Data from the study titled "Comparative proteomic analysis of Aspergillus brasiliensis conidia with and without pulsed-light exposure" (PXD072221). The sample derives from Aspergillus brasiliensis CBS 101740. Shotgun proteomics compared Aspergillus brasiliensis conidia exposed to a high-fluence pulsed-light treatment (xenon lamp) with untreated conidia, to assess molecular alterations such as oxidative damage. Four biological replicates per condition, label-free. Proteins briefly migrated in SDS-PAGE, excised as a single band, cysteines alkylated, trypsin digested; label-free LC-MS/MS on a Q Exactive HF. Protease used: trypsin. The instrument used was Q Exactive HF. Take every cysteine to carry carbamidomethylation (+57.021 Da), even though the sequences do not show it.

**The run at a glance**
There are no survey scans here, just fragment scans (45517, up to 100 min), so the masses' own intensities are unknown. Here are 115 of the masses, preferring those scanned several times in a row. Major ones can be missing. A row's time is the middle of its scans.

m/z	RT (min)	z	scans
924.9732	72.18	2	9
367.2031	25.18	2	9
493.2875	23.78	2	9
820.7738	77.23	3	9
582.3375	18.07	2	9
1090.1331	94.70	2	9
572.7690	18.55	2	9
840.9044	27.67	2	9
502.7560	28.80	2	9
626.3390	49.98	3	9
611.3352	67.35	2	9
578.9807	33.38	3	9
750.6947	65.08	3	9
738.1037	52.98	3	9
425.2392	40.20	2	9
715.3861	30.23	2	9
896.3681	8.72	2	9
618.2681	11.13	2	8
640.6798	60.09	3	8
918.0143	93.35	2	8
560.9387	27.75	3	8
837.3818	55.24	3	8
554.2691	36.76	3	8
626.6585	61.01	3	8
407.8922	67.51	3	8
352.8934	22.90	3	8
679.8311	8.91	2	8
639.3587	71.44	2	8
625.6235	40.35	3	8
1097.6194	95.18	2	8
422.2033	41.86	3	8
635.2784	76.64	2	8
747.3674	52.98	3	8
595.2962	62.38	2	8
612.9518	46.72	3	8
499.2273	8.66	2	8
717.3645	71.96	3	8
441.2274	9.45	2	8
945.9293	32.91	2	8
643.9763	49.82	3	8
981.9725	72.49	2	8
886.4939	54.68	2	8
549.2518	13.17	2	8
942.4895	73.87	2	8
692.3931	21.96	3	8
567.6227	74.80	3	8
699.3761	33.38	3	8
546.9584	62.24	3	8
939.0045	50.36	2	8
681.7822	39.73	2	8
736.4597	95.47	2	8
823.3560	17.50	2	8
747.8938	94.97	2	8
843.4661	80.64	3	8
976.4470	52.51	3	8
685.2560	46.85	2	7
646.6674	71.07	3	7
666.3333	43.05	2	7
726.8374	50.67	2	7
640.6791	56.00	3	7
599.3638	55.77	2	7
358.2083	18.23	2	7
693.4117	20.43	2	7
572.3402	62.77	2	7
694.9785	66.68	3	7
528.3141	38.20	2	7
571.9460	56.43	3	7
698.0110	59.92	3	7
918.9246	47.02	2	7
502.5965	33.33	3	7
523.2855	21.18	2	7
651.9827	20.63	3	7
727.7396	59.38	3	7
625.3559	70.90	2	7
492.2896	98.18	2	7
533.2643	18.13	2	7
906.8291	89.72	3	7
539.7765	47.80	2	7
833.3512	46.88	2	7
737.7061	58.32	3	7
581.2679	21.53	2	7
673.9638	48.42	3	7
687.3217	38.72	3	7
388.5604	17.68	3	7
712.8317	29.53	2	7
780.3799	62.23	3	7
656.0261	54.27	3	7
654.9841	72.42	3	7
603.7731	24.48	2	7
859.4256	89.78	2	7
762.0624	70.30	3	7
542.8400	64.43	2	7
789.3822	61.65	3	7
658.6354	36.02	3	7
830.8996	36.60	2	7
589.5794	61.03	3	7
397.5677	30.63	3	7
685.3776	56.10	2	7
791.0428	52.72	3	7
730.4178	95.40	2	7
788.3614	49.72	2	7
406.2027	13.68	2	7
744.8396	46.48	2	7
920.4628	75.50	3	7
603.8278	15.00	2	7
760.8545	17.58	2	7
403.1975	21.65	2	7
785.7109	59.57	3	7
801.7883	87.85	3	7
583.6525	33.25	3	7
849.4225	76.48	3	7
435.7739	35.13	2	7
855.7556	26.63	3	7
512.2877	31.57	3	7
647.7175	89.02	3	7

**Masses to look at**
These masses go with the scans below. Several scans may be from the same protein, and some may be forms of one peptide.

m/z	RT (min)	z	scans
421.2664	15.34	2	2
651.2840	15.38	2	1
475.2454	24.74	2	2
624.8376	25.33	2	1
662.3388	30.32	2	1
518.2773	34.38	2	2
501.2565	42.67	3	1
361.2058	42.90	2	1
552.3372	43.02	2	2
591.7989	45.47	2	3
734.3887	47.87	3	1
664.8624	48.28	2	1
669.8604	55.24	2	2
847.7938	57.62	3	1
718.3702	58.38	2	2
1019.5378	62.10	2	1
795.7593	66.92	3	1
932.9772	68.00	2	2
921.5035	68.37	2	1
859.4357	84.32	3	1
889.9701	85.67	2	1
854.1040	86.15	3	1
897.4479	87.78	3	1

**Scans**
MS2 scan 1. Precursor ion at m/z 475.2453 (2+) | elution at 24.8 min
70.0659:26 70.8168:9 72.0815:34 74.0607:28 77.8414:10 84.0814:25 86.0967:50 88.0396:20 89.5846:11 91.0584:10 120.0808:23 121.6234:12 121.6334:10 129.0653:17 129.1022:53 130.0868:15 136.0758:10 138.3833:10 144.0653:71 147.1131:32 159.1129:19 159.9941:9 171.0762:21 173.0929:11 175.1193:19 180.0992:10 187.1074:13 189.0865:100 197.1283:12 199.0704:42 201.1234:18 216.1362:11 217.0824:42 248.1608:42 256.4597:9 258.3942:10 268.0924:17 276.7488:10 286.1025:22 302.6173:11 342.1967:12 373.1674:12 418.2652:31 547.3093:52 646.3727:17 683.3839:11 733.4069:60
Top hit: DTSVEGLTK, 0.99
From: Dihydrolipoyl dehydrogenase (ASPBRDRAFT_195411, A0A1L9UMB4)
Marked peaks:
189.09 → a2
733.41 → y7
129.10 → y1-H2O
547.31 → y5
86.10 → L/I immonium
217.08 → b2
248.16 → y2
199.07 → b2-H2O
72.08 → V immonium
147.11 → y1
418.27 → y4
74.06 → T immonium
84.08 → K-NH3 immonium
286.10 → b3-H2O
88.04 → a1
159.11 → int(SV-CO)
201.12 → y4-NH3++
646.37 → y6
130.09 → y1-NH3
187.11 → int(SV)

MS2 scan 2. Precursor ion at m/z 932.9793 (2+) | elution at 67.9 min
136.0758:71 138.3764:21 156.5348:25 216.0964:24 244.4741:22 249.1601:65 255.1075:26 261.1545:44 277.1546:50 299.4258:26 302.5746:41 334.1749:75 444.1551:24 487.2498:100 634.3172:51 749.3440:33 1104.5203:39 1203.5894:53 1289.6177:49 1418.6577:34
Top hit: YLGLSQVNQIDFPENK, 0.99
From: Lactoylglutathione lyase (ASPBRDRAFT_190969, A0A1L9V154)
Marked peaks:
487.25 → y4
334.17 → b3
136.08 → Y immonium
249.16 → a2
1203.59 → y10
634.32 → y5
277.15 → b2
261.15 → y2
1104.52 → y9
749.34 → y6
216.10 → int(SQ)

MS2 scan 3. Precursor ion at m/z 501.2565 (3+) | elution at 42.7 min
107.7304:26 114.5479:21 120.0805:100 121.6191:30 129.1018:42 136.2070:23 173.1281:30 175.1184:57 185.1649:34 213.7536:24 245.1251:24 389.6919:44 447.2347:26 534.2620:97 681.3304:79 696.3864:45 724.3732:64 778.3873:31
Top hit: YRVGTFPFSANSR, 0.90
From: Dihydrolipoyl dehydrogenase (ASPBRDRAFT_195411, A0A1L9UMB4)
Marked peaks:
120.08 → F immonium
534.26 → y5
681.33 → y6
724.37 → b6
175.12 → y1
696.39 → a6
389.69 → y7++
778.39 → y7
447.23 → y4
245.13 → y2-NH3

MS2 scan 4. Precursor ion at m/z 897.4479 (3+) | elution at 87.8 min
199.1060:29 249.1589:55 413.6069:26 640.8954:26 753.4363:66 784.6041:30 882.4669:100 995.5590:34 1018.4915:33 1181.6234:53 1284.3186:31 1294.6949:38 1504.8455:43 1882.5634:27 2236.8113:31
Top hit: IYPTYDLCCPILDAIEGVTHALR, 0.90
From: glutamate--tRNA ligase (ASPBRDRAFT_157151, A0A1L9UCD9)
Marked peaks:
882.47 → y8
753.44 → y7
249.16 → a2
1181.62 → y11
1504.85 → y14
1294.69 → y12
995.56 → y9
1018.49 → y18-NH3++
199.11 → int(PT)

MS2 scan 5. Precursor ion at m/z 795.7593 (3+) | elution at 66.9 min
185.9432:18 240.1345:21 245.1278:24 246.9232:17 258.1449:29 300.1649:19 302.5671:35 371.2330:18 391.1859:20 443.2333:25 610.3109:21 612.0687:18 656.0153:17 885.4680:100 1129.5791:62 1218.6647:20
Top hit: GKNILIATGSEATPFPGLNIDEK, 0.60
From: Dihydrolipoyl dehydrogenase (ASPBRDRAFT_195411, A0A1L9UMB4), if the peptide is right
Marked peaks:
885.47 → y8
1129.58 → y10
258.14 → y2-H2O
443.23 → y8++
245.13 → int(PF)
391.19 → y3
300.16 → b3

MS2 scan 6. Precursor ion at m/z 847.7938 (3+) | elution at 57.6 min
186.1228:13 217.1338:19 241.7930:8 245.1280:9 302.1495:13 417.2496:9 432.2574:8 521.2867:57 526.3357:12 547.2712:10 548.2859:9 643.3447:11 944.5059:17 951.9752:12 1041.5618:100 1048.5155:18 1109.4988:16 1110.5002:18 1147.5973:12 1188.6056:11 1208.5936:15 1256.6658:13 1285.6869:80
Top hit: GKNILIATGSEATPFPGLNIDEKR, 0.90
From: Dihydrolipoyl dehydrogenase (ASPBRDRAFT_195411, A0A1L9UMB4)
Marked peaks:
1041.56 → y9
1285.69 → y11
521.29 → y9++
217.13 → int(PF-CO)
944.51 → y8
186.12 → b2
302.15 → int(FPG)
1256.67 → b13
526.34 → b5
951.98 → y18++
643.34 → y11++
547.27 → y4
245.13 → int(PF)
432.26 → y3

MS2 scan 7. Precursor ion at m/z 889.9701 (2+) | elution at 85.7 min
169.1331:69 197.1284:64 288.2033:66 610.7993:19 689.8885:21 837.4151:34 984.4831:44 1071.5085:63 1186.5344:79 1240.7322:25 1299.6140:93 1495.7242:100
Top hit: GLIPVIDSFGFETDLR, 0.90
From: 116 kDa U5 small nuclear ribonucleoprotein component (ASPBRDRAFT_54833, A0A1L9UIM7)
Marked peaks:
1495.72 → y13
1299.61 → y11
1186.53 → y10
169.13 → int(PV-CO)
288.20 → y2
197.13 → int(PV)
1071.51 → y9
984.48 → y8
837.42 → y7

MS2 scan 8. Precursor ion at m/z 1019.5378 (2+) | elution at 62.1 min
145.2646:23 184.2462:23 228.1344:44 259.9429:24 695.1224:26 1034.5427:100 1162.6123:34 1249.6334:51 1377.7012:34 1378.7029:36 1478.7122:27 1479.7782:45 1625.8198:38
Top hit: AIVQFTGASGAPVYGTADAIK selected as M+1, 0.90
From: glutamate--tRNA ligase (ASPBRDRAFT_157151, A0A1L9UCD9)
Marked peaks:
1034.54 → y10
1249.63 → y13
228.13 → int(VQ)
1625.82 → y17
1378.70 → y15 13C
1377.70 → y15
1162.61 → y12

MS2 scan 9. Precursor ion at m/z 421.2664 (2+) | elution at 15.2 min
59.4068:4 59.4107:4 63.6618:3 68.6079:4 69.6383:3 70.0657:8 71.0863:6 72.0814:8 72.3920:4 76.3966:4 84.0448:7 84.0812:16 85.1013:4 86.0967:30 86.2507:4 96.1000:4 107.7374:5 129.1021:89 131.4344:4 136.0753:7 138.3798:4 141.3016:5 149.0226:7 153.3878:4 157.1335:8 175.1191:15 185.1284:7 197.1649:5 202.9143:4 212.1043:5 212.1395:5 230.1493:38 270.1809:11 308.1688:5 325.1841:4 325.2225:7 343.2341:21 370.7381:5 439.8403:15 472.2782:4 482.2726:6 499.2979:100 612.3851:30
Top hit: TKIPNIR, 0.90
From: Dihydrolipoyl dehydrogenase (ASPBRDRAFT_195411, A0A1L9UMB4)
Marked peaks:
499.30 → y4
230.15 → b2
86.10 → L/I immonium
612.39 → y5
343.23 → b3
84.08 → K-NH3 immonium
175.12 → y1
70.07 → P immonium
325.22 → b3-H2O
482.27 → y4-NH3
212.14 → b2-H2O
212.10 → int(PN)
370.74 → y6++
325.18 → int(IPN)

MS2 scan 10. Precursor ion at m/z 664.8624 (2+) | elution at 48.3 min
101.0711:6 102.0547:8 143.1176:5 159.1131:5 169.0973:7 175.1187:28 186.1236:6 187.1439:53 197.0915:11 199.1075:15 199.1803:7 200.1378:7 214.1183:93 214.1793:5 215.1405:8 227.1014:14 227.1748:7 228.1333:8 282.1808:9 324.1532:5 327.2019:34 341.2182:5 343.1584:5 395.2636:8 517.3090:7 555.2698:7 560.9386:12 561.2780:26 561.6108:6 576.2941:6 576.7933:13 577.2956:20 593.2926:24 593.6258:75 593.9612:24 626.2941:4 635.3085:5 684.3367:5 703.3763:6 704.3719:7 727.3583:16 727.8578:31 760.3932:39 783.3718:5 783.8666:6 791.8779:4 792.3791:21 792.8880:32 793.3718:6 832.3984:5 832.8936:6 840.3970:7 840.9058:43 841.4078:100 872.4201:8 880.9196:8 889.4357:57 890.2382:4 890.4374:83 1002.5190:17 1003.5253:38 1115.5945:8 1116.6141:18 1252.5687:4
Top hit: VNLLEGGEQTLR, 0.99
From: Dihydrolipoyl dehydrogenase (ASPBRDRAFT_195411, A0A1L9UMB4)
Marked peaks:
214.12 → b2
889.44 → y8
760.39 → y7
327.20 → b3
175.12 → y1
1002.52 → y9
197.09 → b2-NH3
102.05 → E immonium
1115.59 → y10
517.31 → y4
101.07 → Q immonium
703.38 → y6
186.12 → a2
341.22 → int(NLL)

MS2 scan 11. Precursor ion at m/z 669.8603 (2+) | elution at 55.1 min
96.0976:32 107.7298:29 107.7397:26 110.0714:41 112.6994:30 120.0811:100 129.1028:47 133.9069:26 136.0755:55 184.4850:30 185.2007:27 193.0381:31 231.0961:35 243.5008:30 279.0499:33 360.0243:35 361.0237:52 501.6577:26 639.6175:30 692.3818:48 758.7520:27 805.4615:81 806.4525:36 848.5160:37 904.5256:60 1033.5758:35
Top hit: FGTEVITETITK, 0.90
From: Thioredoxin reductase (ASPBRDRAFT_52707, A0A1L9UT07)
Marked peaks:
120.08 → F immonium
805.46 → y7
904.53 → y8
692.38 → y6
129.10 → y1-H2O
1033.58 → y9

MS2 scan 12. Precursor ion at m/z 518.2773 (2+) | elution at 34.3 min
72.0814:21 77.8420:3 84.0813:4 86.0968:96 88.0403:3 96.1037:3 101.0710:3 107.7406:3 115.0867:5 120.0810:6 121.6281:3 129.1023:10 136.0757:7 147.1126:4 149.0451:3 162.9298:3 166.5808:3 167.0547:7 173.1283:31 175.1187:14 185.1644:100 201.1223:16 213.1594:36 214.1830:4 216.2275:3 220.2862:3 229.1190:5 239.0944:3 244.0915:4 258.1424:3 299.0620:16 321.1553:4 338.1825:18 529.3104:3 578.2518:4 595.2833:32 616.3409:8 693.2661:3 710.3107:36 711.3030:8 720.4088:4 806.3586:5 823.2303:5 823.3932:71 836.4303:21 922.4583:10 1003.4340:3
Top hit: LVIDQEYR, 0.99
From: Dihydrolipoyl dehydrogenase (ASPBRDRAFT_195411, A0A1L9UMB4)
Marked peaks:
185.16 → a2
86.10 → L/I immonium
823.39 → y6
710.31 → y5
213.16 → b2
595.28 → y4
72.08 → V immonium
338.18 → y2
201.12 → int(ID-CO)
175.12 → y1
922.46 → y7
136.08 → Y immonium
229.12 → int(ID)
321.16 → y2-NH3
578.25 → y4-NH3
244.09 → int(DQ)
101.07 → Q immonium
88.04 → D immonium

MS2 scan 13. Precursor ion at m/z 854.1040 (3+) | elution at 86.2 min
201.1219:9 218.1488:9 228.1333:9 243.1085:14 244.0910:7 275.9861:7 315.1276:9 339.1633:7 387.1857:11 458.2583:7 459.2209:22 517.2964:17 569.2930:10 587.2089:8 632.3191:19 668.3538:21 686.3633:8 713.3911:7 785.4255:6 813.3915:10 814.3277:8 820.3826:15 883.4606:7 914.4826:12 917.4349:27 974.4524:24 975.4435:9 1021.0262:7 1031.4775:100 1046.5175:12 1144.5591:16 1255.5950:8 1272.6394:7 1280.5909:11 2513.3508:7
Top hit: LGSEVTVVEFLNQIGGPGMDADIAK, 0.99
From: Dihydrolipoyl dehydrogenase (ASPBRDRAFT_195411, A0A1L9UMB4)
Marked peaks:
1031.48 → y11
917.43 → y9
974.45 → y10
459.22 → y9++
668.35 → b7-H2O
632.32 → y6
517.30 → y5
1144.56 → y12
820.38 → y8
243.11 → int(NQ)
914.48 → b9
387.19 → b4
569.29 → b6-H2O
218.15 → y2
201.12 → y2-NH3
228.13 → int(LN)
686.36 → b7
587.21 → int(PGMDAD)
1255.60 → y13-NH3

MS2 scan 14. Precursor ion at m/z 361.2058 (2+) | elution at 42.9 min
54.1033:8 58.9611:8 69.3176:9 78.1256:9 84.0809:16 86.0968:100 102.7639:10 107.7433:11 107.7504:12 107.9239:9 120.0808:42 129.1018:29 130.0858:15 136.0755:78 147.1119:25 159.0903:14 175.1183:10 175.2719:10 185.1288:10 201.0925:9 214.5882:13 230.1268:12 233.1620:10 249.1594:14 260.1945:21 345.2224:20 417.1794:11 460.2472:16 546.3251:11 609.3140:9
Top hit: none found

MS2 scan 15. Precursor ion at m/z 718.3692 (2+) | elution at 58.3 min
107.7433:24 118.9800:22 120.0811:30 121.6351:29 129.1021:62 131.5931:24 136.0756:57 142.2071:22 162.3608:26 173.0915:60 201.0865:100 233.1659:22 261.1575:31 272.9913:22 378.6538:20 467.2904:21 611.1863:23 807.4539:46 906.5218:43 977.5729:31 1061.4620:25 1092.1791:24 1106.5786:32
Top hit: AEEEAVAAIEYIK, 0.90
From: Dihydrolipoyl dehydrogenase (ASPBRDRAFT_195411, A0A1L9UMB4)
Marked peaks:
201.09 → b2
129.10 → y1-H2O
173.09 → a2
136.08 → Y immonium
807.45 → y7
906.52 → y8
977.57 → y9

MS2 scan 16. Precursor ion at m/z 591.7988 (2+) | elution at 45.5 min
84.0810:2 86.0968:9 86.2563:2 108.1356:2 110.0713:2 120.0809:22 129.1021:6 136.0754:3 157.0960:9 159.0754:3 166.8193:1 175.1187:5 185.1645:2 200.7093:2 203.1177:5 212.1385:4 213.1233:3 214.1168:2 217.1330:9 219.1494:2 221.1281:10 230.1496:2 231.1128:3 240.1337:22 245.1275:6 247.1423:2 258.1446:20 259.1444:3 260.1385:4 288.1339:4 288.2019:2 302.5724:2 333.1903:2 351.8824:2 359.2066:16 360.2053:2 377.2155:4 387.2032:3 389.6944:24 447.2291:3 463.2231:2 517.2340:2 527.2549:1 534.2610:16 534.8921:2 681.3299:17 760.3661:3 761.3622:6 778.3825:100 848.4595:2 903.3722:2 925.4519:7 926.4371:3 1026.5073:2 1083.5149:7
Compared with scan 3, this peptide measures about 319.16 Da lighter. Recurring here: that scan's y1, y4, y5, y6, y7 and y7++.
Top hit: VGTFPFSANSR, 0.99
From: Dihydrolipoyl dehydrogenase (ASPBRDRAFT_195411, A0A1L9UMB4)
Marked peaks:
778.38 → y7
389.69 → y7++
120.08 → F immonium
240.13 → b3-H2O
258.14 → b3
681.33 → y6
534.26 → y5
157.10 → b2
925.45 → y8
1083.51 → y10
761.36 → y7-NH3
129.10 → a2
245.13 → y2-NH3
175.12 → y1
447.23 → y4
387.20 → b4-H2O
760.37 → y7-H2O
159.08 → int(GT)
230.15 → a3
1026.51 → y9
463.22 → y8++
517.23 → y5-NH3

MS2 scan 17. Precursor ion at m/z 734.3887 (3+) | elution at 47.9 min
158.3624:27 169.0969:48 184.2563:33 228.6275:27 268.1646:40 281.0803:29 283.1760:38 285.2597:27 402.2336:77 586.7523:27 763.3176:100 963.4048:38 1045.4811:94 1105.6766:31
Top hit: CDRPYAPGKPAVLFNIPTGK, 0.60
From: glutamate--tRNA ligase (ASPBRDRAFT_157151, A0A1L9UCD9), if the peptide is right
Marked peaks:
763.32 → b6
1045.48 → b9
402.23 → y4
169.10 → int(AP)
268.16 → int(PAV)
283.18 → int(PGK)

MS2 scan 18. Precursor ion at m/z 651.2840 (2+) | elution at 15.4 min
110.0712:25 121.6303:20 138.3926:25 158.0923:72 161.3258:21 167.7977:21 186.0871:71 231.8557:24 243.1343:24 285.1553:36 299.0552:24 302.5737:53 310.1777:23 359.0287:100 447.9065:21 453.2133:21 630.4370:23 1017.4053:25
Top hit: NAVDSSDEHTLN, 0.60
From: Uncharacterized protein (ASPBRDRAFT_194832, A0A1L9UQ97), if the peptide is right
Marked peaks:
158.09 → a2
186.09 → b2
285.16 → b3
110.07 → H immonium
1017.41 → y9

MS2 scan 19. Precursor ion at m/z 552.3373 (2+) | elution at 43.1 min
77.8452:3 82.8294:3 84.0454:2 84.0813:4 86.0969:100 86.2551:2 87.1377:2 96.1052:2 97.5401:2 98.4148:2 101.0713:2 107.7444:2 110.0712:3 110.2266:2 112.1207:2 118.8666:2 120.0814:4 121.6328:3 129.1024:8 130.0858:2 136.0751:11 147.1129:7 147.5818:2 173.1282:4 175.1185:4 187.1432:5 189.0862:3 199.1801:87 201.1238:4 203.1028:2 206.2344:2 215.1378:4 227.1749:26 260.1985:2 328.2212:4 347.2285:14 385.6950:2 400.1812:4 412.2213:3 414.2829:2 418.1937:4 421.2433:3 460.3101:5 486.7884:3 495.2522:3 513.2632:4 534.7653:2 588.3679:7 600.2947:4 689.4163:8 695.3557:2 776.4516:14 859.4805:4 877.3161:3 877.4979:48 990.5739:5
Top hit: IITSTGALSLK, 0.99
From: Dihydrolipoyl dehydrogenase (ASPBRDRAFT_195411, A0A1L9UMB4)
Marked peaks:
86.10 → L/I immonium
199.18 → a2
877.50 → y9
227.17 → b2
347.23 → y3
776.45 → y8
689.42 → y7
129.10 → y1-H2O
588.37 → y6
147.11 → y1
990.57 → y10
460.31 → y4
187.14 → int(IT-CO)
201.12 → int(LS)
84.08 → K-NH3 immonium
173.13 → int(LS-CO)
215.14 → int(IT)
859.48 → y9-H2O
328.22 → b3
486.79 → y10-H2O++
189.09 → int(TS)
260.20 → y2
130.09 → y1-NH3

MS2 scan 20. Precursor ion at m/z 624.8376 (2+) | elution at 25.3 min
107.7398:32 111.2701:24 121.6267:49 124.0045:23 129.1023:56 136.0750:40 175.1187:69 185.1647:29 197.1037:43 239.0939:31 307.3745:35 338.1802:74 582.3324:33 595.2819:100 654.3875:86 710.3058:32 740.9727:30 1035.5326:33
Relative to scan 12, this peptide measures about 213.12 Da heavier. Recurring here: that scan's y1, y2, y4 and y5.
Top hit: GRLVIDQEYR, 0.99
From: Dihydrolipoyl dehydrogenase (ASPBRDRAFT_195411, A0A1L9UMB4)
Marked peaks:
595.28 → y4
654.39 → b6
338.18 → y2
175.12 → y1
197.10 → b2-NH3
136.08 → Y immonium
1035.53 → y8
710.31 → y5

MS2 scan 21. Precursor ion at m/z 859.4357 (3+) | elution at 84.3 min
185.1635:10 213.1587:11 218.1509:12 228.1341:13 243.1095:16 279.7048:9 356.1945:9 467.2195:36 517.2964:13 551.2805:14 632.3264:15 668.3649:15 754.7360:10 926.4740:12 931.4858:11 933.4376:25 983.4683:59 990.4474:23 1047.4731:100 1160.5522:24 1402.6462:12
Against scan 13, this peptide measures about 16.00 Da heavier. The peaks in common include that scan's y2, y5 and y6. Shifted by that mass, divided by the ion's charge: scan 13's y9 to 933.44, y9++ to 467.22, y10 to 990.45, y11 to 1047.47, y12 to 1160.55.
Top hit: LGSEVTVVEFLNQIGGPGM[Oxidation]DADIAK, 0.90
From: Dihydrolipoyl dehydrogenase (ASPBRDRAFT_195411, A0A1L9UMB4)
Marked peaks:
1047.47 → y11
467.22 → y9++
933.44 → y9
1160.55 → y12
990.45 → y10
243.11 → int(NQ)
632.33 → y6
668.36 → b7-H2O
517.30 → y5
228.13 → int(LN)
1402.65 → y14
218.15 → y2
356.19 → int(LNQ)

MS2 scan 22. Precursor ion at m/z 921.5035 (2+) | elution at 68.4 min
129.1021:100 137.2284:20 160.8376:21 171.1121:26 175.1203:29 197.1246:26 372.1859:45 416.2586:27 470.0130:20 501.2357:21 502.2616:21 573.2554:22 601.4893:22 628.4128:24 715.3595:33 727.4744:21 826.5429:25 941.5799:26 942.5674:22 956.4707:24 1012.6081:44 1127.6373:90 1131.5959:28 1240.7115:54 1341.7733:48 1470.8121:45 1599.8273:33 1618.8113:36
Top hit: GGKEETLDADVVLVAIGR, 0.99
From: Dihydrolipoyl dehydrogenase (ASPBRDRAFT_195411, A0A1L9UMB4)
Marked peaks:
1127.64 → y11
1240.71 → y12
1341.77 → y13
372.19 → b4
1470.81 → y14
1012.61 → y10
715.36 → b7
1599.83 → y15
175.12 → y1
416.26 → y4
941.58 → y9
171.11 → int(VA)
826.54 → y8
628.41 → y6
501.24 → b5
727.47 → y7

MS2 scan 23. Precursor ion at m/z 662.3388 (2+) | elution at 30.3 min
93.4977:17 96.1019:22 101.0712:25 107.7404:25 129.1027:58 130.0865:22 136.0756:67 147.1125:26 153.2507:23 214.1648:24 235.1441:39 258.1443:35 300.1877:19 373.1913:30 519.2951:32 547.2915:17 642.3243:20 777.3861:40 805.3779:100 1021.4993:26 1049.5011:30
Top hit: RLEDAGYPFQK, 0.90
From: Lactoylglutathione lyase (ASPBRDRAFT_190969, A0A1L9V154)
Marked peaks:
805.38 → b7
136.08 → Y immonium
129.10 → y1-H2O
777.39 → a7
258.14 → y2-NH3
519.30 → y4
1049.50 → b9
147.11 → y1
101.07 → Q immonium
130.09 → y1-NH3
642.32 → b6

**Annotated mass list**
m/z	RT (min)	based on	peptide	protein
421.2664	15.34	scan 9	TKIPNIR	Dihydrolipoyl dehydrogenase (A0A1L9UMB4)
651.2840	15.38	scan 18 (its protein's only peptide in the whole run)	NAVDSSDEHTLN (uncertain)	Uncharacterized protein (A0A1L9UQ97), if the peptide is right (rests on one peptide)
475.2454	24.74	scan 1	DTSVEGLTK	Dihydrolipoyl dehydrogenase (A0A1L9UMB4)
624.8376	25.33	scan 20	GRLVIDQEYR	Dihydrolipoyl dehydrogenase (A0A1L9UMB4)
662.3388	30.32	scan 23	RLEDAGYPFQK	Lactoylglutathione lyase (A0A1L9V154)
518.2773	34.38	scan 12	LVIDQEYR	Dihydrolipoyl dehydrogenase (A0A1L9UMB4)
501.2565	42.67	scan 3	YRVGTFPFSANSR	Dihydrolipoyl dehydrogenase (A0A1L9UMB4)
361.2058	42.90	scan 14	unlabelled	-
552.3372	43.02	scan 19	IITSTGALSLK	Dihydrolipoyl dehydrogenase (A0A1L9UMB4)
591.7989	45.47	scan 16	VGTFPFSANSR	Dihydrolipoyl dehydrogenase (A0A1L9UMB4)
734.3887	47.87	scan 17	CDRPYAPGKPAVLFNIPTGK (uncertain)	glutamate--tRNA ligase (A0A1L9UCD9), if the peptide is right
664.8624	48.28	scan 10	VNLLEGGEQTLR	Dihydrolipoyl dehydrogenase (A0A1L9UMB4)
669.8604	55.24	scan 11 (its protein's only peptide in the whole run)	FGTEVITETITK	Thioredoxin reductase (A0A1L9UT07) (rests on one peptide)
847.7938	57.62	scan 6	GKNILIATGSEATPFPGLNIDEKR	Dihydrolipoyl dehydrogenase (A0A1L9UMB4)
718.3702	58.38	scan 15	AEEEAVAAIEYIK	Dihydrolipoyl dehydrogenase (A0A1L9UMB4)
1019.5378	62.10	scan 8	AIVQFTGASGAPVYGTADAIK selected as M+1	glutamate--tRNA ligase (A0A1L9UCD9)
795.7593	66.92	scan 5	GKNILIATGSEATPFPGLNIDEK (uncertain)	Dihydrolipoyl dehydrogenase (A0A1L9UMB4), if the peptide is right
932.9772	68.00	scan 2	YLGLSQVNQIDFPENK	Lactoylglutathione lyase (A0A1L9V154)
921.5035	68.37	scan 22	GGKEETLDADVVLVAIGR	Dihydrolipoyl dehydrogenase (A0A1L9UMB4)
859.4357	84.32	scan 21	LGSEVTVVEFLNQIGGPGM[Oxidation]DADIAK	Dihydrolipoyl dehydrogenase (A0A1L9UMB4)
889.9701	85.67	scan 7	GLIPVIDSFGFETDLR	116 kDa U5 small nuclear ribonucleoprotein component (A0A1L9UIM7)
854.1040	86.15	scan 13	LGSEVTVVEFLNQIGGPGMDADIAK	Dihydrolipoyl dehydrogenase (A0A1L9UMB4)
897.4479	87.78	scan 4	IYPTYDLCCPILDAIEGVTHALR	glutamate--tRNA ligase (A0A1L9UCD9)

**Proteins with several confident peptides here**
- Scans 1, 3, 6, 9, 10, 12, 13, 15, 16, 19, 20, 21 and 22: 12 peptides of Dihydrolipoyl dehydrogenase (ASPBRDRAFT_195411, A0A1L9UMB4). These scans cover residues 135-143, 171-217, 242-266, 304-321, 341-357, 372-384 and 422-434 of its 514 residues. Scan 5 may belong here too.
- Scans 2 and 23: 2 peptides of Lactoylglutathione lyase (ASPBRDRAFT_190969, A0A1L9V154). These scans cover residues 29-44 and 114-124 of its 318 residues.
- Scans 4 and 8: 2 peptides of glutamate--tRNA ligase (ASPBRDRAFT_157151, A0A1L9UCD9). These scans cover residues 52-72 and 384-406 of its 712 residues. Scan 17 may belong here too.